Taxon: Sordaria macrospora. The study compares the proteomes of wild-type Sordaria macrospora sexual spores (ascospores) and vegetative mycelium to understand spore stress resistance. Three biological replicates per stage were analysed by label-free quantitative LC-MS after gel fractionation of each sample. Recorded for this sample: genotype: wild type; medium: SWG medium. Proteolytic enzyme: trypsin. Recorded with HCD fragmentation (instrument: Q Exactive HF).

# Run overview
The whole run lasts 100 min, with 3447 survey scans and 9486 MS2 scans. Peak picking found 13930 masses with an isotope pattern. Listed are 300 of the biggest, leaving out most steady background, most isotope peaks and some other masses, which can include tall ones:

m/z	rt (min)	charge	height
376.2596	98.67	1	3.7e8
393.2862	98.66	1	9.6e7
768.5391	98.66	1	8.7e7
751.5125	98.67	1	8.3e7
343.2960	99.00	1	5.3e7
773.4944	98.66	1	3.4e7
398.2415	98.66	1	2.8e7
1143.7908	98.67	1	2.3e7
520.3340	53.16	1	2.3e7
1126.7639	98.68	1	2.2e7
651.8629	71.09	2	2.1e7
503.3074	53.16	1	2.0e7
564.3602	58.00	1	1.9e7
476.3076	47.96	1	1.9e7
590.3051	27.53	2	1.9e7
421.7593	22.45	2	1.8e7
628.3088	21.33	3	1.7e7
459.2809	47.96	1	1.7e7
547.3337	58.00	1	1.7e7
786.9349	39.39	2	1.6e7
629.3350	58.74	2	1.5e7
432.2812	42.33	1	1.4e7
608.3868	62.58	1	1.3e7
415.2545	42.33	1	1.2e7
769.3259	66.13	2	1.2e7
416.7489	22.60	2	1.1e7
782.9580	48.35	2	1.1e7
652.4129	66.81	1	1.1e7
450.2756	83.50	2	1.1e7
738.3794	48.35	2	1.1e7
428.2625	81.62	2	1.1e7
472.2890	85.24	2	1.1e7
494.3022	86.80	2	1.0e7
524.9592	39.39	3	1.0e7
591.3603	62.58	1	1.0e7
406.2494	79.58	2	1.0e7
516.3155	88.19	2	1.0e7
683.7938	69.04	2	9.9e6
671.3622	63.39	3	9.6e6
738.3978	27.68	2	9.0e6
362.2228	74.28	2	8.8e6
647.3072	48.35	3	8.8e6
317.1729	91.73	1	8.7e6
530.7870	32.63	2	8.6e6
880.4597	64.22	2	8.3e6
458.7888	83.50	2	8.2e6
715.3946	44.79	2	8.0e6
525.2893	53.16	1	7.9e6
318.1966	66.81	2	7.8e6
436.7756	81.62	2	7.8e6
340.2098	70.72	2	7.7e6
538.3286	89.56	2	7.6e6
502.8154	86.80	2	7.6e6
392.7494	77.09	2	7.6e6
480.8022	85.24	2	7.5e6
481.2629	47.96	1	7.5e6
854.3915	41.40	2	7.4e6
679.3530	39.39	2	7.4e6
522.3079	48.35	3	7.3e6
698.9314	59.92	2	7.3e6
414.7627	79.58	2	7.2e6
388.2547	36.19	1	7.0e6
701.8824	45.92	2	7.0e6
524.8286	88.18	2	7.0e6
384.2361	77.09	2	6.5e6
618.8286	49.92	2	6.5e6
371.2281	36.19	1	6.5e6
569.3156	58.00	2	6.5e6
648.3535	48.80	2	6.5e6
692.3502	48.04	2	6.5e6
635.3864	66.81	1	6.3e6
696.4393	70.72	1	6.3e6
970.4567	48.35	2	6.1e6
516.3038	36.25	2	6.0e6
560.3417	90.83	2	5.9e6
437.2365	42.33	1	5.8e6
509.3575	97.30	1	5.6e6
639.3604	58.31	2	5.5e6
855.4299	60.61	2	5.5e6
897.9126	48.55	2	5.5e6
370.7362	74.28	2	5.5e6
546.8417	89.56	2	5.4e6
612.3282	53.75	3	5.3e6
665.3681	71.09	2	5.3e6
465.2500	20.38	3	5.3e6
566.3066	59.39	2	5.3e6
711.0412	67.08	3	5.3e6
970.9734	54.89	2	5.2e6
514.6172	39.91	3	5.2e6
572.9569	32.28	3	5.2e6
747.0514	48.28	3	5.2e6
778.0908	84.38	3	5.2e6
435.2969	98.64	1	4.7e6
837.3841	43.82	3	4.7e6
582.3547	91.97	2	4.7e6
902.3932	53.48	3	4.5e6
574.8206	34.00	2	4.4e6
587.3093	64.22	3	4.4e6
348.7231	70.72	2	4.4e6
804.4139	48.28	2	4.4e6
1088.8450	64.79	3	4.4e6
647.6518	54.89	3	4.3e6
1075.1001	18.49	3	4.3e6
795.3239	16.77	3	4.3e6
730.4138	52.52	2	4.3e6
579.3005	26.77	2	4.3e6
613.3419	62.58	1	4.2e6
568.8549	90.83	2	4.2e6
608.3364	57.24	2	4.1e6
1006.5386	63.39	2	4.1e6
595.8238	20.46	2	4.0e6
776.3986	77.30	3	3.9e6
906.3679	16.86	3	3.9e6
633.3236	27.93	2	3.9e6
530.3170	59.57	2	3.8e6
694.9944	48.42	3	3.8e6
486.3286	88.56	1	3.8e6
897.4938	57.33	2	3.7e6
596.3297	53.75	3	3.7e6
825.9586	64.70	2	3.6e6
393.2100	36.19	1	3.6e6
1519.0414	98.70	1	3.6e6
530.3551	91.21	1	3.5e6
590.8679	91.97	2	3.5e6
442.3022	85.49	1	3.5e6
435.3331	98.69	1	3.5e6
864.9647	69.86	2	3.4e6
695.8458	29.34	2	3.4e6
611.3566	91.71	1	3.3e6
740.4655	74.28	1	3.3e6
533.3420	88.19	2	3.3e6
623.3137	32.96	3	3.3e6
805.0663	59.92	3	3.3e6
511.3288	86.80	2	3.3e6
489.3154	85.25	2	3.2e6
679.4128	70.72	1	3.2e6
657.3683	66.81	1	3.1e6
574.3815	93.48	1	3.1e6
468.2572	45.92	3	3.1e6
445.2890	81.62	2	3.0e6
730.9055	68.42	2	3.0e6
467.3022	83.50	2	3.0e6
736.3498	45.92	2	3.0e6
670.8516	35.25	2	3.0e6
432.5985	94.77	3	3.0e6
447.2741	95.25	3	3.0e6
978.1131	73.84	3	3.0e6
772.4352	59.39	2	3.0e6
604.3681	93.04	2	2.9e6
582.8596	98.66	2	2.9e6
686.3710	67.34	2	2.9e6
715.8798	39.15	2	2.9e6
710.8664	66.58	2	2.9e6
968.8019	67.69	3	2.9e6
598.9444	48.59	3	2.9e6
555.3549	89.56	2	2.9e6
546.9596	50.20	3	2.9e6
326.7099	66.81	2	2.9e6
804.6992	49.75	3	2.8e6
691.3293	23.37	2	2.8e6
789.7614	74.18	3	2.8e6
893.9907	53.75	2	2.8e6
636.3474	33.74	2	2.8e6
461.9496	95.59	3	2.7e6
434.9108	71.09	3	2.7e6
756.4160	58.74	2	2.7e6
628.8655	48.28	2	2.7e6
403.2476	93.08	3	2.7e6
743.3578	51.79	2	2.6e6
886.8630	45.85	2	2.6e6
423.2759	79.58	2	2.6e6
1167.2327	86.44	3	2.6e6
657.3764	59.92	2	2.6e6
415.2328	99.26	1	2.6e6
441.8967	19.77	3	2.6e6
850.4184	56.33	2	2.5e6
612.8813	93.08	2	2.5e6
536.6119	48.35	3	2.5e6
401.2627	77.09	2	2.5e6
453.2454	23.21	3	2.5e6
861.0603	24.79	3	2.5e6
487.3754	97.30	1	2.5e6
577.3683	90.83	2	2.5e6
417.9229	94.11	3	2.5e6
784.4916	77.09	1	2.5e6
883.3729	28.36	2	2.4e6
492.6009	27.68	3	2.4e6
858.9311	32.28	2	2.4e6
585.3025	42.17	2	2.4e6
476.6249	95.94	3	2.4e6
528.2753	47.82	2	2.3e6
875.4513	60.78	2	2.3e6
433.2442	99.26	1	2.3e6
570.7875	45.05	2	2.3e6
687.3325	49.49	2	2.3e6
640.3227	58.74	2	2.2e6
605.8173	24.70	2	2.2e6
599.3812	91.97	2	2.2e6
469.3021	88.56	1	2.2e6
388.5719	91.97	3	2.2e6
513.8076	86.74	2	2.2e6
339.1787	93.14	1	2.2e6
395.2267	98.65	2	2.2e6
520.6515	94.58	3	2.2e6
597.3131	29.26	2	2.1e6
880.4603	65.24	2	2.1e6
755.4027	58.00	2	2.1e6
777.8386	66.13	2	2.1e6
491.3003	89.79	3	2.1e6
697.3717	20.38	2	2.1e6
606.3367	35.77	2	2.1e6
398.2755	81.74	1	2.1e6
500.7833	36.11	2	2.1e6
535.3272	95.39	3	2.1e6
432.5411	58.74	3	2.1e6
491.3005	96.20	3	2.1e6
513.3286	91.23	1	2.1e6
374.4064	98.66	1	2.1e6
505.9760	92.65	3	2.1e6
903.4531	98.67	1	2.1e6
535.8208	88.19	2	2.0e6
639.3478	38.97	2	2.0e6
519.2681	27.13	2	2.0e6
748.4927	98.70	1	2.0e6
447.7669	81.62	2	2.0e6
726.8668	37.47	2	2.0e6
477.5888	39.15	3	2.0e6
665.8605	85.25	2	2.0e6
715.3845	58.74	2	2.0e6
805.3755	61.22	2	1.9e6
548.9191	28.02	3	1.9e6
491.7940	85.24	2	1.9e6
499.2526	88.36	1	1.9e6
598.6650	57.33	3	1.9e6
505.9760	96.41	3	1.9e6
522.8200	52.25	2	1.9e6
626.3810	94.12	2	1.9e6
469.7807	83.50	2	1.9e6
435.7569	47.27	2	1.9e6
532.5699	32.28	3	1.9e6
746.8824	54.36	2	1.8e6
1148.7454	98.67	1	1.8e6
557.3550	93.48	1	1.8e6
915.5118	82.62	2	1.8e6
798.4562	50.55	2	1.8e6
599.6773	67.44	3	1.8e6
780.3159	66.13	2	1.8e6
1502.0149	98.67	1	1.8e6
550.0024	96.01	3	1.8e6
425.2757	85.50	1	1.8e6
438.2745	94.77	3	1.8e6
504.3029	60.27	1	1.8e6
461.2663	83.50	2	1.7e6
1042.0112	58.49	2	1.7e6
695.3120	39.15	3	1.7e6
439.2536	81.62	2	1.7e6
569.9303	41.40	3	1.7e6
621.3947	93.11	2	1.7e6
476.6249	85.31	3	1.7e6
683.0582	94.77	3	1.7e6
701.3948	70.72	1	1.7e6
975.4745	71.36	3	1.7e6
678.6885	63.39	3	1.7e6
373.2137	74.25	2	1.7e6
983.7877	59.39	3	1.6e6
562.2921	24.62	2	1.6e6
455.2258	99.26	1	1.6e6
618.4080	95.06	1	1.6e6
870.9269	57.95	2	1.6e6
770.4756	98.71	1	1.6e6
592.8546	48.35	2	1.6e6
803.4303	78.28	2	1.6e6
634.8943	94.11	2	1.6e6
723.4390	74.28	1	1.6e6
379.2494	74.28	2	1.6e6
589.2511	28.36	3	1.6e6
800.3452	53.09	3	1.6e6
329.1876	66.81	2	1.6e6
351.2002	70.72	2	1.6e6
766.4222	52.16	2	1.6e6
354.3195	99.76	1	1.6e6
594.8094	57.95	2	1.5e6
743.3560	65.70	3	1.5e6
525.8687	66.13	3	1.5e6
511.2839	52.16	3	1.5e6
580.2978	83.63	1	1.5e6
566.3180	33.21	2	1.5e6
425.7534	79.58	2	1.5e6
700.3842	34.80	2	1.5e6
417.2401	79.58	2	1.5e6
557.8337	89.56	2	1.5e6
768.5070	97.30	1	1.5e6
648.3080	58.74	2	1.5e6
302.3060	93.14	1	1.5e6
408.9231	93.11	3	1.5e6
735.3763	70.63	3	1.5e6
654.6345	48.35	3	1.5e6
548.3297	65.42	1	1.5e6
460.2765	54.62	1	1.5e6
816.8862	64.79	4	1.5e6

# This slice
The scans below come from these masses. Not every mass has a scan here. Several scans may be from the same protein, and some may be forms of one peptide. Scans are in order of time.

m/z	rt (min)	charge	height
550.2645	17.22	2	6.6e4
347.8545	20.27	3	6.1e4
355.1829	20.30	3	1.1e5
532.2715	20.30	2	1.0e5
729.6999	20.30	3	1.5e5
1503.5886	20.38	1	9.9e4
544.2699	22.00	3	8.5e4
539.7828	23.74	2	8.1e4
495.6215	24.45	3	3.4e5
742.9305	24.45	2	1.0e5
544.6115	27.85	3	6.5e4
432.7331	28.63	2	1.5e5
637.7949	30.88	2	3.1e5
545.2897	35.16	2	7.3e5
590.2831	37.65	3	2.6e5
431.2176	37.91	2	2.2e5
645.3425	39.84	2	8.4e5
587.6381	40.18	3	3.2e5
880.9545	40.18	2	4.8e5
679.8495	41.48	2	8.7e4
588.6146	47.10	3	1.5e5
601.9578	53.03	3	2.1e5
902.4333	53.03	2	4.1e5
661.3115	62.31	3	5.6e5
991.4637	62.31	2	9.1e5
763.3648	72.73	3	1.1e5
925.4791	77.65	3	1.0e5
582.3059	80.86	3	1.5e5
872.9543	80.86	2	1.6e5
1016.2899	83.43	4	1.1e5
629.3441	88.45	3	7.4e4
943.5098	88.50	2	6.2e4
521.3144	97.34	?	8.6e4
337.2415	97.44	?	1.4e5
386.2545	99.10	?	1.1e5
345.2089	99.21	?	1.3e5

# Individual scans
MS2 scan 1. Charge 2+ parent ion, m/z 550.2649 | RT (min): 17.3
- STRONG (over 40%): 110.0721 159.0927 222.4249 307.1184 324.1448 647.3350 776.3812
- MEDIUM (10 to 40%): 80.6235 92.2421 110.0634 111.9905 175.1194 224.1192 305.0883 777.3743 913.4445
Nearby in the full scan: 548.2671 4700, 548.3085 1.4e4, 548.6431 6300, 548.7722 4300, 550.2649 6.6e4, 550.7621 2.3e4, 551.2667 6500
Putative peptide: WHETELER
Confidence in the match: 99%
Close rivals: -
Labelled peaks: y6 (776.3812), immonium W (159.0927), y5 (647.3350), b2 (324.1448), immonium H (110.0721), y1 (175.1194), y7 (913.4445)

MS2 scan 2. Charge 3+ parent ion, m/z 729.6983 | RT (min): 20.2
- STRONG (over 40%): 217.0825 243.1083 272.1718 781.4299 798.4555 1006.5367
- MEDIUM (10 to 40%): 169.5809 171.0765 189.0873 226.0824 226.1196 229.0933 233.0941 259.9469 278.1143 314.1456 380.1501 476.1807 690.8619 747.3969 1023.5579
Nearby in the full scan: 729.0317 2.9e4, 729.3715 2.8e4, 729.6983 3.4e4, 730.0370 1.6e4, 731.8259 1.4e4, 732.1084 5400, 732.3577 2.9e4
Putative peptide: TDYNQALGGGGQ(deam)PQPTTARPR at M+1
Confidence in the match: 45%
Close rivals: TDYNQALGGGGQPQ(deam)PTTARPR at M+1 (20%); TDYNQALGGGGQPQPTTARPR at M+2 (10%)
Labelled peaks (top candidate): b2 (217.0825), NQ internal (243.1083), y7 (798.4555), y9-17 (1006.5367), y7-17 (781.4299), y2 (272.1718), PQ internal (226.1196), YN internal (278.1143), y15^2 (747.3969), b3 (380.1501), NQA internal (314.1456), y9 (1023.5579), a2 (189.0873), b4-18 (476.1807), GGGG internal (229.0933), y14^2 (690.8619)

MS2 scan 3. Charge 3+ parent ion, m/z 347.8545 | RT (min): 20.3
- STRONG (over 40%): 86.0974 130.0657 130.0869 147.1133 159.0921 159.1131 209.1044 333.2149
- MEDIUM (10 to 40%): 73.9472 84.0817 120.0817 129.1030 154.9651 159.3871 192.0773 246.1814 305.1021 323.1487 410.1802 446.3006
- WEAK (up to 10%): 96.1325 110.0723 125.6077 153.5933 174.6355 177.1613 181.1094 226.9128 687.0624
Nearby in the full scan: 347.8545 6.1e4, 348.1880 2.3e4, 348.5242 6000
Putative peptide: AHNSWLSVK
Confidence in the match: 99%
Close rivals: -
Labelled peaks: y1 (147.1133), immonium L/I (86.0974), immonium W (159.0921), b2 (209.1044), y1-17 (130.0869), y3 (333.2149), immonium K-17 (84.0817), y1-18 (129.1030), b4 (410.1802), y2 (246.1814), b3 (323.1487), y4 (446.3006), a2 (181.1094), immonium H (110.0723)

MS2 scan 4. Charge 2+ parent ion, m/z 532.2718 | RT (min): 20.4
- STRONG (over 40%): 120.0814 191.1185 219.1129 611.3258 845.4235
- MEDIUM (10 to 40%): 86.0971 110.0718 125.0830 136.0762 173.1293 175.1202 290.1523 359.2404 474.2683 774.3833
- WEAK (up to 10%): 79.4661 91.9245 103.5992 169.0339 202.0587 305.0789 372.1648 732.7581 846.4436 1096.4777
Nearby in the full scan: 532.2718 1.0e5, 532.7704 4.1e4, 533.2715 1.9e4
Putative peptide: AFAYHDALR
Confidence in the match: 99%
Close rivals: -
Labelled peaks: immonium F (120.0814), a2 (191.1185), b2 (219.1129), y5 (611.3258), y7 (845.4235), y4 (474.2683), immonium Y (136.0762), y3 (359.2404), y6 (774.3833), b3 (290.1523), immonium H (110.0718), immonium L/I (86.0971), y1 (175.1202), AYH internal (372.1648)

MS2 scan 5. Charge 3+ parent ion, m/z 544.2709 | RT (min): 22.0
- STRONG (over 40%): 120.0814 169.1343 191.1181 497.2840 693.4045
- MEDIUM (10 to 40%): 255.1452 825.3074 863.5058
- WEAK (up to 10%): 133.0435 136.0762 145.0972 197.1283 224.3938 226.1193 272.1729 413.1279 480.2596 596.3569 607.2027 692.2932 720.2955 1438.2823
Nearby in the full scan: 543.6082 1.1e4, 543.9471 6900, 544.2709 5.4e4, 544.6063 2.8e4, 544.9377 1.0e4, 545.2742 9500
Putative peptide: AFC(cam)DHHGIPVPQPR
Confidence in the match: 90%
Close rivals: -
Labelled peaks: y4 (497.2840), y6 (693.4045), immonium F (120.0814), PV-28 internal (169.1343), a2 (191.1181), b7 (825.3074), y2-17 (255.1452), y8 (863.5058), y2 (272.1729), PV internal (197.1283), y4-17 (480.2596), PQ internal (226.1193), immonium C(cam) (133.0435), y5 (596.3569)

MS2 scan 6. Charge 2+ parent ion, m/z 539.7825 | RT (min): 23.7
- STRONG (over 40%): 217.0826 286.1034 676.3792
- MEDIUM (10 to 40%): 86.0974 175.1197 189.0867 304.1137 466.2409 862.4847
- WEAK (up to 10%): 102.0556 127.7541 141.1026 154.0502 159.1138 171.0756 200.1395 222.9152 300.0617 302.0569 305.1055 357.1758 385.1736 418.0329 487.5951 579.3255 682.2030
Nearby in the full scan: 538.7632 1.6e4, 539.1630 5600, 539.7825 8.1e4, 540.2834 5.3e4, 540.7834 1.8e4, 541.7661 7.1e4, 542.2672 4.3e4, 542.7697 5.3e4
Putative peptide: SESVPLGYAR
Confidence in the match: 99%
Close rivals: -
Labelled peaks: y6 (676.3792), b3-18 (286.1034), b2 (217.0826), a2 (189.0867), b3 (304.1137), immonium L/I (86.0974), y1 (175.1197), y8 (862.4847), y4 (466.2409), y5 (579.3255), b4-18 (385.1736), immonium E (102.0556)

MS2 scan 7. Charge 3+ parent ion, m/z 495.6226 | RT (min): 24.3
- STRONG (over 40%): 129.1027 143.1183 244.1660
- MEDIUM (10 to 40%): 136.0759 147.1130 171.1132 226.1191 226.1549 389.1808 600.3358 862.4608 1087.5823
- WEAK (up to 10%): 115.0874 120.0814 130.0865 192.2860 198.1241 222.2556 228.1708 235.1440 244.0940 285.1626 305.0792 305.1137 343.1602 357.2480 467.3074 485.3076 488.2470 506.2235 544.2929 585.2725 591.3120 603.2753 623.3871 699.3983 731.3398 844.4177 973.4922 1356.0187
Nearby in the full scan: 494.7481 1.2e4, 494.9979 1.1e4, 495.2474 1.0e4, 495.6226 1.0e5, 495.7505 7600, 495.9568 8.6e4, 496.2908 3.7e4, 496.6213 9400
Putative peptide: AVVKPQYVDQIPK
Confidence in the match: 99%
Close rivals: -
Labelled peaks: y1-18 (129.1027), a2 (143.1183), y2 (244.1660), PQ internal (226.1191), y9 (1087.5823), immonium Y (136.0759), b2 (171.1132), y2-18 (226.1549), y1 (147.1130), y7 (862.4608), PQY internal (389.1808), y5 (600.3358), VK internal (228.1708), PQYVDQ internal (731.3398), y1-17 (130.0865), y6 (699.3983), PQ-28 internal (198.1241), DQ internal (244.0940), PQYV internal (488.2470), y4 (485.3076), VDQ internal (343.1602), PQYVD internal (603.2753), b6 (623.3871), y9^2 (544.2929), QYVD internal (506.2235), y3 (357.2480), y8-17 (973.4922)

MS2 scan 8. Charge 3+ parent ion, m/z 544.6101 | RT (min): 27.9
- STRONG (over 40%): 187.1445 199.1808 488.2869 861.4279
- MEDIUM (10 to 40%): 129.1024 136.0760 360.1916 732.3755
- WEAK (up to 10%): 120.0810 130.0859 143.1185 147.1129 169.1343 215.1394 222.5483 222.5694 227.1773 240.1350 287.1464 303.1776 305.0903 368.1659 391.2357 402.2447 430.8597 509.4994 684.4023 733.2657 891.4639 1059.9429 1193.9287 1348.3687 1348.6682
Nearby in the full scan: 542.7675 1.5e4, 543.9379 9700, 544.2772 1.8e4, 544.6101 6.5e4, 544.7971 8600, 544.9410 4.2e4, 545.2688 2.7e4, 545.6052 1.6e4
Putative peptide: TLDEKEC(cam)APVPPFK at M+1
Confidence in the match: 90%
Close rivals: -
Labelled peaks: a2 (187.1445), y4 (488.2869), y1-18 (129.1024), y3 (391.2357), immonium F (120.0810), b2 (215.1394), y6 (684.4023), y1 (147.1129), y1-17 (130.0859)

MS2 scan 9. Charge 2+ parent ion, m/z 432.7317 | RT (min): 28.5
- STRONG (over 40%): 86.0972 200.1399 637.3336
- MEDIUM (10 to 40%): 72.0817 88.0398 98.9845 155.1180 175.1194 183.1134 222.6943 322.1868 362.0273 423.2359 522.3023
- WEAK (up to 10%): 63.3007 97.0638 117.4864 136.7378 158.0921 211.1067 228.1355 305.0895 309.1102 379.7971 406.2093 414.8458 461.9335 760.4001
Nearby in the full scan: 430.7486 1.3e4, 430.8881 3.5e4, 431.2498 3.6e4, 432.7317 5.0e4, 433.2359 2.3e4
Putative peptide: NLDVTFR
Confidence in the match: 99%
Close rivals: -
Labelled peaks: a2 (200.1399), immonium L/I (86.0972), y5 (637.3336), y3 (423.2359), y4 (522.3023), immonium D (88.0398), y1 (175.1194), immonium V (72.0817), y2 (322.1868), b2 (228.1355), y1-17 (158.0921), y3-17 (406.2093), b2-17 (211.1067)

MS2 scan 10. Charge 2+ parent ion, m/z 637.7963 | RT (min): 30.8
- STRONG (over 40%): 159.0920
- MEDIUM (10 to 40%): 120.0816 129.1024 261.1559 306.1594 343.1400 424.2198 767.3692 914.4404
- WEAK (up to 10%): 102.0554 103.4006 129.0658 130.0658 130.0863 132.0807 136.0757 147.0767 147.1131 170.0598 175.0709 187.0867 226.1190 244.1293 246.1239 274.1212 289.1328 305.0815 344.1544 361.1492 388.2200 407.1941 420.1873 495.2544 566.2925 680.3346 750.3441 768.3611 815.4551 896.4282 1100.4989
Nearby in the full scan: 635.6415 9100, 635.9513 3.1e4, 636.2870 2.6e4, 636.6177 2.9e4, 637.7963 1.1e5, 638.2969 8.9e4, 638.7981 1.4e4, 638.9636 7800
Putative peptide: SSWFSNAAYNK
Confidence in the match: 99%
Close rivals: -
Labelled peaks: immonium W (159.0920), y8 (914.4404), y7 (767.3692), y1-18 (129.1024), b3-18 (343.1400), y2 (261.1559), immonium F (120.0816), y3 (424.2198), y4 (495.2544), immonium Y (136.0757), SNAA internal (344.1544), y6 (680.3346), y5 (566.2925), y2-17 (244.1293), a2 (147.0767), y1-17 (130.0863), y1 (147.1131), b2 (175.0709), b3 (361.1492), y7-17 (750.3441), y8-18 (896.4282), y9 (1100.4989), FSNA internal (420.1873), y3-17 (407.1941)

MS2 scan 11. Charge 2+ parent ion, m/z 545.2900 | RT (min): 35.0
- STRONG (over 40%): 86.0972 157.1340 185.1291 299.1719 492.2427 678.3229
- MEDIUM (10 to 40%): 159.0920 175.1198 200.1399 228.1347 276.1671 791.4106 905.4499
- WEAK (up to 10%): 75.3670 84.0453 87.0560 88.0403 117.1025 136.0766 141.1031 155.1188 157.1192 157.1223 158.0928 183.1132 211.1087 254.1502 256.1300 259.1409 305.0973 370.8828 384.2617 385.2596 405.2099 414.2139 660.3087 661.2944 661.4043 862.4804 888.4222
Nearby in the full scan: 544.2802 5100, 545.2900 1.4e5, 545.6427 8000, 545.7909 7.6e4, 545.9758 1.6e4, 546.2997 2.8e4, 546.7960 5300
Putative peptide: AINLWSETR
Confidence in the match: 99%
Close rivals: -
Labelled peaks: a2 (157.1340), y5 (678.3229), immonium L/I (86.0972), b3 (299.1719), b2 (185.1291), y4 (492.2427), y7 (905.4499), y2 (276.1671), IN-28 internal (200.1399), y6 (791.4106), IN internal (228.1347), y1 (175.1198), immonium W (159.0920), immonium N (87.0560), y7-17 (888.4222), y3 (405.2099), y2-17 (259.1409), y5-17 (661.2944), y5-18 (660.3087), NLW internal (414.2139), y1-17 (158.0928), immonium E-18 (84.0453)

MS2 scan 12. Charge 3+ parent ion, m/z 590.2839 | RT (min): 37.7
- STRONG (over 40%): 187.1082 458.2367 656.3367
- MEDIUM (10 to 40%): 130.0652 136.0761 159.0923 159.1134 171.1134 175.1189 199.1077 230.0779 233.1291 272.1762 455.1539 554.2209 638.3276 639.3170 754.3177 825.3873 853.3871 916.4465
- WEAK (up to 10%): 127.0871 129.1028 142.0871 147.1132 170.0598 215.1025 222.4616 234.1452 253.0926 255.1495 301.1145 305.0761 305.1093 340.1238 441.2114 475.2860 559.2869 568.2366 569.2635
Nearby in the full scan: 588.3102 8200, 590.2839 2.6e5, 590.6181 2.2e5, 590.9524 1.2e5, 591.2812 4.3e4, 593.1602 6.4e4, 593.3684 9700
Putative peptide: WLSDHDVPYPTPADR
Confidence in the match: 90%
Close rivals: -
Labelled peaks: DV-28 internal (187.1082), y6 (656.3367), y4 (458.2367), y1 (175.1189), b7 (853.3871), immonium Y (136.0761), SDHD internal (455.1539), b6 (754.3177), y6-18 (638.3276), PT-28 internal (171.1134), immonium W (159.0923), y8 (916.4465), a2 (272.1762), PT internal (199.1077), a7 (825.3873), y6-17 (639.3170), DV internal (215.1025), DH internal (253.0926), SDH internal (340.1238), y5 (559.2869), y4-17 (441.2114)

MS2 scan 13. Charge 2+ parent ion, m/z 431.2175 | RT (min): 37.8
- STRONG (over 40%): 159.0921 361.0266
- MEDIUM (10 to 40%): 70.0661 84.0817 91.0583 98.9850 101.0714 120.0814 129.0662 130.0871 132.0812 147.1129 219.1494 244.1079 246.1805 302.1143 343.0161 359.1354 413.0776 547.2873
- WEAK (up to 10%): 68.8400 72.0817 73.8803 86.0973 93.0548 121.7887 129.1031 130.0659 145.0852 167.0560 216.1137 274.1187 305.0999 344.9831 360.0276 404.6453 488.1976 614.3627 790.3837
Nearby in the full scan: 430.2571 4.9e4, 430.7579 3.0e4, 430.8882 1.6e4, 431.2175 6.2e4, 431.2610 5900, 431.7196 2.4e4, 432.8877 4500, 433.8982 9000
Putative peptide: AGWDWVK
Confidence in the match: 98%
Close rivals: -
Labelled peaks: immonium W (159.0921), b2 (129.0662), y1 (147.1129), y1-17 (130.0871), y4 (547.2873), GWD internal (359.1354), a2 (101.0714), y2 (246.1805), immonium K-17 (84.0817), immonium V (72.0817), y1-18 (129.1031), y6 (790.3837)

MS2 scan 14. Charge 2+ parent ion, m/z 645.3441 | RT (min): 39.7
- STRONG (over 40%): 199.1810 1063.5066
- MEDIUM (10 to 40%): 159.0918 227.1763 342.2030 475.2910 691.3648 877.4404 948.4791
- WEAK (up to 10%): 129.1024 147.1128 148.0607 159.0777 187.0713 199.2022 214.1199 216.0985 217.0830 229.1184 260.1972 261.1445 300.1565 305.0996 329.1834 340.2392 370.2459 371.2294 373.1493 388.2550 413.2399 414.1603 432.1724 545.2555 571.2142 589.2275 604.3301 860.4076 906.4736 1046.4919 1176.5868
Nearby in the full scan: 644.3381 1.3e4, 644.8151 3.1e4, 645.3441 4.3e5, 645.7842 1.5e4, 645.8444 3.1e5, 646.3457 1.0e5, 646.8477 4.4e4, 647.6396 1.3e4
Putative peptide: LIDAWSESQLK
Confidence in the match: 99%
Close rivals: -
Labelled peaks: a2 (199.1810), y9 (1063.5066), y6 (691.3648), b3 (342.2030), y7 (877.4404), b2 (227.1763), immonium W (159.0918), y4 (475.2910), y8 (948.4791), IDA internal (300.1565), y5 (604.3301), DAW internal (373.1493), y1 (147.1128), y2 (260.1972), SQ internal (216.0985), SE internal (217.0830), ID internal (229.1184), SESQ internal (432.1724), y1-18 (129.1024), y3 (388.2550), y3-17 (371.2294), y10 (1176.5868), b4 (413.2399), y3-18 (370.2459), DA-28 internal (159.0777), DA internal (187.0713), y7-17 (860.4076), SQL internal (329.1834)

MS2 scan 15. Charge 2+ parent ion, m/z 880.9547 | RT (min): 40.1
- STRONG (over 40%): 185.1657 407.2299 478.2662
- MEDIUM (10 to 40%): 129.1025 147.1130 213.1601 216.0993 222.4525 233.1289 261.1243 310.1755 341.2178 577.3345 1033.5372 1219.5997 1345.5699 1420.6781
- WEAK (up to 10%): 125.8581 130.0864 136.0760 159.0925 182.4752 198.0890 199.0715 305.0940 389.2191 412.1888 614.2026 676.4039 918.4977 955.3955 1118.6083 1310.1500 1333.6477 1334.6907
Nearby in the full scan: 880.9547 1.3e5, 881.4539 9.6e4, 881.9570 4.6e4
Putative peptide: LVQSNWDNQVVAPYK
Confidence in the match: 99%
Close rivals: -
Labelled peaks: y3 (407.2299), y4 (478.2662), a2 (185.1657), y5 (577.3345), PY-28 internal (233.1289), y2 (310.1755), y9 (1033.5372), b2 (213.1601), y1 (147.1130), y1-18 (129.1025), b3 (341.2178), PY internal (261.1243), y10 (1219.5997), y12 (1420.6781), QS internal (216.0993), y11 (1333.6477), y6 (676.4039), y8 (918.4977), immonium W (159.0925), immonium Y (136.0760), y1-17 (130.0864), QS-18 internal (198.0890), y3-18 (389.2191)

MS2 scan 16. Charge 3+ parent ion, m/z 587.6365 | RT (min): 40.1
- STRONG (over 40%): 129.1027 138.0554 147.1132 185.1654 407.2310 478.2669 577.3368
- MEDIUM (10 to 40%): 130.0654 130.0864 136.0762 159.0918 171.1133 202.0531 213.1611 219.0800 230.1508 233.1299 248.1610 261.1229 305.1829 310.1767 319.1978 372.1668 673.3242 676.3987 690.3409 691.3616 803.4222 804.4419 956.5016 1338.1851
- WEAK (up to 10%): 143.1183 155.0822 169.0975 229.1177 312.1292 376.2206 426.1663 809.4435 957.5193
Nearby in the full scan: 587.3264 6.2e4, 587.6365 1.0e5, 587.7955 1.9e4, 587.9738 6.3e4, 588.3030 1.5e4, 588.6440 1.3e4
The same neutral mass as scan 15, at another charge and at about the same time. The peaks in common include scan 15's b2, y1, y2, y3, y4, y5 and y6.
Putative peptide: LVQSNWDNQVVAPYK
Confidence in the match: 99%
Close rivals: -
Labelled peaks: y3 (407.2310), a2 (185.1654), y1-18 (129.1027), y5 (577.3368), y4 (478.2669), y1 (147.1132), immonium W (159.0918), immonium Y (136.0762), PY-28 internal (233.1299), b2 (213.1611), y2 (310.1767), PY internal (261.1229), y6 (676.3987), y1-17 (130.0864), VA internal (171.1133), VA-28 internal (143.1183), AP internal (169.0975)

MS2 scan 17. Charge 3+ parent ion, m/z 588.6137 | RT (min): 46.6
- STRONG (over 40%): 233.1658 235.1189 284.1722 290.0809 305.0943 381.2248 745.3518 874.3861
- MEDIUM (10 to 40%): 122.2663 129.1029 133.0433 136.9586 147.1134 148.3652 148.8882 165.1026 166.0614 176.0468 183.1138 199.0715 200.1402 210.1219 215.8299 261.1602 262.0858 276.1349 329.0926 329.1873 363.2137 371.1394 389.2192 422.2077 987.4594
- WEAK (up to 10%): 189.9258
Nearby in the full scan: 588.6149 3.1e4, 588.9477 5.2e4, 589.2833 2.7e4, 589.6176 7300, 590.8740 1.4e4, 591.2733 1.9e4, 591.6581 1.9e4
Putative peptide: LFQVC(cam)EIEGC(cam)FPHK
Confidence in the match: 99%
Close rivals: -
Labelled peaks: y3 (381.2248), a2 (233.1658), y7 (874.3861), y6 (745.3518), PH internal (235.1189), C(cam)E internal (290.0809), y2 (284.1722), immonium C(cam) (133.0433), FQ internal (276.1349), y1-18 (129.1029), b3 (389.2192), C(cam)E-28 internal (262.0858), y1 (147.1134), b2 (261.1602), y3-18 (363.2137)

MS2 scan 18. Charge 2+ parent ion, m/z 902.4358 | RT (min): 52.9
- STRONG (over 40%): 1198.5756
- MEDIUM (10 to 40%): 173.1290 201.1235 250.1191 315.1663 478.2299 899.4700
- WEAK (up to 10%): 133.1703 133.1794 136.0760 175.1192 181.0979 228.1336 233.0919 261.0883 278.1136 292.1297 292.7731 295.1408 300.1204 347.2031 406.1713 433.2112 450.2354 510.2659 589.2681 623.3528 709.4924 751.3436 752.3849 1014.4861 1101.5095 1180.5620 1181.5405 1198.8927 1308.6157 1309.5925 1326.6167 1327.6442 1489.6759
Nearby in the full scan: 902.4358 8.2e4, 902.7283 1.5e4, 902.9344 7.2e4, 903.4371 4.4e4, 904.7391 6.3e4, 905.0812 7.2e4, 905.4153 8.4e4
Putative peptide: SLNYQPSDFEIYATR
Confidence in the match: 99%
Close rivals: -
Labelled peaks: y10 (1198.5756), a2 (173.1290), b3 (315.1663), NY-28 internal (250.1191), b2 (201.1235), b4 (478.2299), y7 (899.4700), immonium Y (136.0760), y11-17 (1309.5925), NY internal (278.1136), y4 (510.2659), y11 (1326.6167), y9 (1101.5095), y7^2 (450.2354), y12 (1489.6759), y5 (623.3528), NYQ internal (406.1713), b5-17 (589.2681), y3 (347.2031), y6 (752.3849), YQ internal (292.1297), y10-18 (1180.5620), y8 (1014.4861), y11-18 (1308.6157), PSD internal (300.1204), LN internal (228.1336), y10-17 (1181.5405), y1 (175.1192)

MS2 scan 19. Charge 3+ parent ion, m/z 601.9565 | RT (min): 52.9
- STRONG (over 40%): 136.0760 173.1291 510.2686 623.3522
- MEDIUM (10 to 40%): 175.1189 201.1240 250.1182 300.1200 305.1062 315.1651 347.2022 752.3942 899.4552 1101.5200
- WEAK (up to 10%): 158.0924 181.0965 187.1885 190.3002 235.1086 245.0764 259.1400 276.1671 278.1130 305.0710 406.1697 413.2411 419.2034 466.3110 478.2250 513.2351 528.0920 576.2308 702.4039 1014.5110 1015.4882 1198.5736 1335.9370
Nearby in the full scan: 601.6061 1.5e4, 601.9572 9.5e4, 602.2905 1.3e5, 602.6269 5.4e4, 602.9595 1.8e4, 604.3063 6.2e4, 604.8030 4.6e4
Same neutral mass as scan 18, at another charge and at about the same time. The peaks in common include that scan's y1, y3, y4, y5, y6, y7, y9 and y10.
Putative peptide: SLNYQPSDFEIYATR
Confidence in the match: 99%
Close rivals: -
Labelled peaks: y4 (510.2686), a2 (173.1291), y5 (623.3522), immonium Y (136.0760), y3 (347.2022), y1 (175.1189), b2 (201.1240), y6 (752.3942), NY-28 internal (250.1182), y7 (899.4552), b3 (315.1651), PSD internal (300.1200), y9 (1101.5200), PSDFE internal (576.2308), y2 (276.1671), YA internal (235.1086), y10 (1198.5736), y2-17 (259.1400), NYQ internal (406.1697), NY internal (278.1130), y1-17 (158.0924), b4 (478.2250)

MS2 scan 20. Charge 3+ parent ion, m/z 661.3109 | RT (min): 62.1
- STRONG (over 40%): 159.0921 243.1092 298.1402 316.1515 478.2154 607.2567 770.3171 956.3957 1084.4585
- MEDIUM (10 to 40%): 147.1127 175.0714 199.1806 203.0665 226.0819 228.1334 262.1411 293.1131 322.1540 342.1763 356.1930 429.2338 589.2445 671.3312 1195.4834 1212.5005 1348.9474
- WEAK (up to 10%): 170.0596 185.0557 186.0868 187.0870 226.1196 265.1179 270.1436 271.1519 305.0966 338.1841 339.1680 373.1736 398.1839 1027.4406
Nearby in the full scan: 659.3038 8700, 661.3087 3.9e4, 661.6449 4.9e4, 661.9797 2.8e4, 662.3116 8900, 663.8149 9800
Putative peptide: DSLINQVQGAWYESEDK
Confidence in the match: 99%
Close rivals: -
Labelled peaks: immonium W (159.0921), b3-18 (298.1402), y6 (770.3171), y4 (478.2154), y9 (1084.4585), y5 (607.2567), NQ internal (243.1092), y7 (956.3957), b3 (316.1515), y2 (262.1411), a2 (175.0714), INQ internal (356.1930), b4 (429.2338), y10 (1212.5005), y10-17 (1195.4834), IN internal (228.1334), b2 (203.0665), YE internal (293.1131), NQV internal (342.1763), y5-18 (589.2445), y1 (147.1127), b6 (671.3312), y3-18^2 (187.0870), y8 (1027.4406), YE-28 internal (265.1179), b2-18 (185.0557), y3-18 (373.1736), QG internal (186.0868)

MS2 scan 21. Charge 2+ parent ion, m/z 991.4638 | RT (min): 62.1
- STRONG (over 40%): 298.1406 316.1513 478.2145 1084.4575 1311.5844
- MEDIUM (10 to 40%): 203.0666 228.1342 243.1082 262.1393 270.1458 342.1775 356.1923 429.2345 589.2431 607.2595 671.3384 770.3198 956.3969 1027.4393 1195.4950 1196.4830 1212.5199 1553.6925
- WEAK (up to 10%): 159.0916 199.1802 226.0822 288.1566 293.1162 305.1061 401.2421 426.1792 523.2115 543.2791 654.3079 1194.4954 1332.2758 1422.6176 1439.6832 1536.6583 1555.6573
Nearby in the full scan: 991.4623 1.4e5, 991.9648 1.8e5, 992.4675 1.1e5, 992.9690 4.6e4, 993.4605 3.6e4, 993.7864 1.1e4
The same neutral mass as scan 20, in a different charge state and at about the same time. Shared peaks include that scan's y2, y4, y5, y6, y7, y8, y9 and y10.
Putative peptide: DSLINQVQGAWYESEDK
Confidence in the match: 99%
Close rivals: -
Labelled peaks: b3-18 (298.1406), b3 (316.1513), y9 (1084.4575), y11 (1311.5844), y4 (478.2145), y6 (770.3198), y10-17 (1195.4950), y13 (1553.6925), y10 (1212.5199), y7 (956.3969), y5 (607.2595), NQ internal (243.1082), b4 (429.2345), y2 (262.1393), b6 (671.3384), b2 (203.0666), INQ internal (356.1923), y8 (1027.4393), NQV internal (342.1775), y5-18 (589.2431), IN internal (228.1342), b6-17 (654.3079), y10-18 (1194.4954), y12-17 (1422.6176), b5 (543.2791), y13-17 (1536.6583), immonium W (159.0916), a4 (401.2421), a3 (288.1566), YE internal (293.1162)

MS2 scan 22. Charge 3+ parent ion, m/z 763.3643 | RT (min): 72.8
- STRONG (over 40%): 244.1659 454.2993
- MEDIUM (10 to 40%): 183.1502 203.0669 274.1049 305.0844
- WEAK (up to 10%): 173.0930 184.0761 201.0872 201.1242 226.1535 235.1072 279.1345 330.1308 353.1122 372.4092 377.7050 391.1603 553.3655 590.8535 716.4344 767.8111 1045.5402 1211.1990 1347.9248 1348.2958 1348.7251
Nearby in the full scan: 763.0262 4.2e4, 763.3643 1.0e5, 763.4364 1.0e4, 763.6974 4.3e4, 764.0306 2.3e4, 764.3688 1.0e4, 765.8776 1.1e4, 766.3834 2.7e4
Putative peptide: no peptide assigned

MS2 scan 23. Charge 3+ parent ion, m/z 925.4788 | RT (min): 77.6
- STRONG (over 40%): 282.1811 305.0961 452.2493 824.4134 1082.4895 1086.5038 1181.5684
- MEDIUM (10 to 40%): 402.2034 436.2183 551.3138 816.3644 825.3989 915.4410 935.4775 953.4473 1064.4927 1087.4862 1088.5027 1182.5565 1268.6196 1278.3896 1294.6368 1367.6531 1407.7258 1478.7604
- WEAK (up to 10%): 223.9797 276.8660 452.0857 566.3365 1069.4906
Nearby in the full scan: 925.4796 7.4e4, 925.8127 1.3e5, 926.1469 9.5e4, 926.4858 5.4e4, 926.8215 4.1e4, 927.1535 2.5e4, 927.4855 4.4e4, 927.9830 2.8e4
Putative peptide: ESGEKDVAVGNPIAILVEEGTDVSAFK
Confidence in the match: 90%
Close rivals: -
Labelled peaks: y11 (1181.5684), b11 (1086.5038), y10 (1082.4895), y8 (824.4134), PIA internal (282.1811), y4 (452.2493), y9 (953.4473), y12 (1294.6368), b8 (816.3644), b9 (915.4410), y13 (1407.7258), y5 (551.3138), y10-18 (1064.4927), y14 (1478.7604), b14 (1367.6531), b11-17 (1069.4906)

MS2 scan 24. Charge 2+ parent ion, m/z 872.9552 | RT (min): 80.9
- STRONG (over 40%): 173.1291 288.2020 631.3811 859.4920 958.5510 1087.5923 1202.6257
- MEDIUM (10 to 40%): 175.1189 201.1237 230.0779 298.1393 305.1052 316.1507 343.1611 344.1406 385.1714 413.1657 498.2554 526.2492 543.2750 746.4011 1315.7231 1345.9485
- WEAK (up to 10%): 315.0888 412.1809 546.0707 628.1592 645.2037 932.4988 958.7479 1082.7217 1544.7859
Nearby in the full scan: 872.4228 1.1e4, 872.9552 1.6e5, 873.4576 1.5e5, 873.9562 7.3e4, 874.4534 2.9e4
Putative peptide: SLDNLDEVLDTLELR
Confidence in the match: 99%
Close rivals: -
Labelled peaks: y10 (1202.6257), y7 (859.4920), a2 (173.1291), y5 (631.3811), y9 (1087.5923), y8 (958.5510), y2 (288.2020), y6 (746.4011), b2 (201.1237), b3 (316.1507), DN internal (230.0779), y11 (1315.7231), LDN internal (343.1611), y1 (175.1189), b5-17 (526.2492), b4-17 (413.1657), b5 (543.2750), b3-18 (298.1393), y13 (1544.7859), b4-18 (412.1809)

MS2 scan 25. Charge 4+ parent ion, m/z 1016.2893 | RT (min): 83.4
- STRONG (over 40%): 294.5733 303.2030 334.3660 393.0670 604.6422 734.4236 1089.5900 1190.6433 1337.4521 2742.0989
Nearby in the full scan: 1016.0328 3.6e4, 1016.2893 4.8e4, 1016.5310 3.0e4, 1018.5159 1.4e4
Putative peptide: LSTAEIEAALIEHHSITEAAVVGVADELTGQAVNAFVGVK at M+2
Confidence in the match: 60%
Close rivals: -
Labelled peaks: y11 (1089.5900), y12 (1190.6433), y3 (303.2030), y7 (734.4236)

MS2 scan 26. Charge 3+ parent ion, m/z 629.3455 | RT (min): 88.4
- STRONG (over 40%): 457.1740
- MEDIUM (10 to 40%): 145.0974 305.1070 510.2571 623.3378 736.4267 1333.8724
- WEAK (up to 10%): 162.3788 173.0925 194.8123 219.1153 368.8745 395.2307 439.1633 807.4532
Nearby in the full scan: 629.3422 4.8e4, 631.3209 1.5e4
Putative peptide: TAFAEIIANFALLDFTK at M+1
Confidence in the match: 90%
Close rivals: -
Labelled peaks: y6 (736.4267), y4 (510.2571), y5 (623.3378), a2 (145.0974), y3 (395.2307), b2 (173.0925)

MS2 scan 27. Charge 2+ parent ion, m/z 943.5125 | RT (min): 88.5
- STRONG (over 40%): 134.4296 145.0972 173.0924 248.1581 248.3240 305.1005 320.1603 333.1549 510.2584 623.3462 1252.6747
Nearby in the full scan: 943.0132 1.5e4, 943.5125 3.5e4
Putative peptide: TAFAEIIANFALLDFTK at M+1
Confidence in the match: 90%
Close rivals: -
Labelled peaks: y11 (1252.6747), b2 (173.0924), b3 (320.1603), y4 (510.2584), a2 (145.0972), y5 (623.3462), y2 (248.1581), ANF internal (333.1549)

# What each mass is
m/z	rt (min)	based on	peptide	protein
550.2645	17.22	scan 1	WHETELER	MSC1 protein (A0A8S8ZCX6)
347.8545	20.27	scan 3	AHNSWLSVK	MSC1 protein (A0A8S8ZCX6)
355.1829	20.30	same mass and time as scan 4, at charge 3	AFAYHDALR	Uncharacterized protein (A0A8S9A2F0)
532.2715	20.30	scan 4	AFAYHDALR	Uncharacterized protein (A0A8S9A2F0)
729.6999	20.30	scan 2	TDYNQALGGGGQ(deam)PQPTTARPR at M+1 (only a guess)	Uncharacterized protein (A0A8S9A2F0), if the peptide is right
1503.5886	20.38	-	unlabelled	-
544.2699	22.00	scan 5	AFC(cam)DHHGIPVPQPR	MSC1 protein (A0A8S8ZCX6)
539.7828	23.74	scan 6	SESVPLGYAR	Uncharacterized protein (A0A8S9A2F0)
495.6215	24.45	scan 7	AVVKPQYVDQIPK	ABC transporter domain-containing protein (A0A8S8ZVH1)
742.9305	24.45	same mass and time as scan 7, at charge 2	AVVKPQYVDQIPK	ABC transporter domain-containing protein (A0A8S8ZVH1)
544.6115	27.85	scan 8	TLDEKEC(cam)APVPPFK at M+1	Succinate dehydrogenase [ubiquinone] flavoprotein subunit, mitochondrial (A0A8S9A099)
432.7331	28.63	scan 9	NLDVTFR	ABC transporter domain-containing protein (A0A8S8ZVH1)
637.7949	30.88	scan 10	SSWFSNAAYNK	MSC1 protein (A0A8S8ZCX6)
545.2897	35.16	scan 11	AINLWSETR	MSC1 protein (A0A8S8ZCX6)
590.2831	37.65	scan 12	WLSDHDVPYPTPADR	MSC1 protein (A0A8S8ZCX6)
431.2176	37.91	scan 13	AGWDWVK	MSC1 protein (A0A8S8ZCX6)
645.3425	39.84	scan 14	LIDAWSESQLK	MSC1 protein (A0A8S8ZCX6)
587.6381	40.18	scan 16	LVQSNWDNQVVAPYK	MSC1 protein (A0A8S8ZCX6)
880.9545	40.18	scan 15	LVQSNWDNQVVAPYK	MSC1 protein (A0A8S8ZCX6)
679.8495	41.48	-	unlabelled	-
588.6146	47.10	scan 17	LFQVC(cam)EIEGC(cam)FPHK	Uncharacterized protein (A0A8S9A2F0)
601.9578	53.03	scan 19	SLNYQPSDFEIYATR	Uncharacterized protein (A0A8S9A2F0)
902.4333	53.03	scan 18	SLNYQPSDFEIYATR	Uncharacterized protein (A0A8S9A2F0)
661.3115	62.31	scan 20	DSLINQVQGAWYESEDK	MSC1 protein (A0A8S8ZCX6)
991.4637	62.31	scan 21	DSLINQVQGAWYESEDK	MSC1 protein (A0A8S8ZCX6)
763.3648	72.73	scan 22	unlabelled	-
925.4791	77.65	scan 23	ESGEKDVAVGNPIAILVEEGTDVSAFK	Acetyltransferase component of pyruvate dehydrogenase complex (A0A8S8ZK53)
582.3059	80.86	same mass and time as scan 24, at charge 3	SLDNLDEVLDTLELR	ABC transporter domain-containing protein (A0A8S8ZVH1)
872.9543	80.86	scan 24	SLDNLDEVLDTLELR	ABC transporter domain-containing protein (A0A8S8ZVH1)
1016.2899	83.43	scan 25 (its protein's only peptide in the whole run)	LSTAEIEAALIEHHSITEAAVVGVADELTGQAVNAFVGVK at M+2 (uncertain)	Acetyl-coenzyme A synthetase (A0A8S8ZCQ0), if the peptide is right (rests on one peptide)
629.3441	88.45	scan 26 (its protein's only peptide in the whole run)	TAFAEIIANFALLDFTK at M+1	Glutamine synthetase (A0A8S8ZSJ5) (rests on one peptide)
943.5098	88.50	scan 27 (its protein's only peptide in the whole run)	TAFAEIIANFALLDFTK at M+1	Glutamine synthetase (A0A8S8ZSJ5) (rests on one peptide)
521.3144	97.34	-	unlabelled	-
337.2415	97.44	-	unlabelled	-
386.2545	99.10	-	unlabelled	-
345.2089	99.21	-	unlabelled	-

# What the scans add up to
- Scans 1, 3, 5, 10, 11, 12, 13, 14, 15, 16, 20 and 21: 10 peptides of MSC1 protein (SMACR_07332, A0A8S8ZCX6). These scans cover residues 20-53, 59-73, 100-125, 139-152, 249-259, 331-339 and 512-518 of its 561 residues.
- Scans 4, 6, 17, 18 and 19: 4 peptides of Uncharacterized protein (SMACR_03593, A0A8S9A2F0). These scans cover residues 67-90, 231-240 and 297-310 of its 425 residues. Scan 2 may belong here too.
- Scans 7, 9 and 24: 3 peptides of ABC transporter domain-containing protein (SMACR_02792, A0A8S8ZVH1). These scans cover residues 68-80, 98-112 and 466-472 of its 509 residues.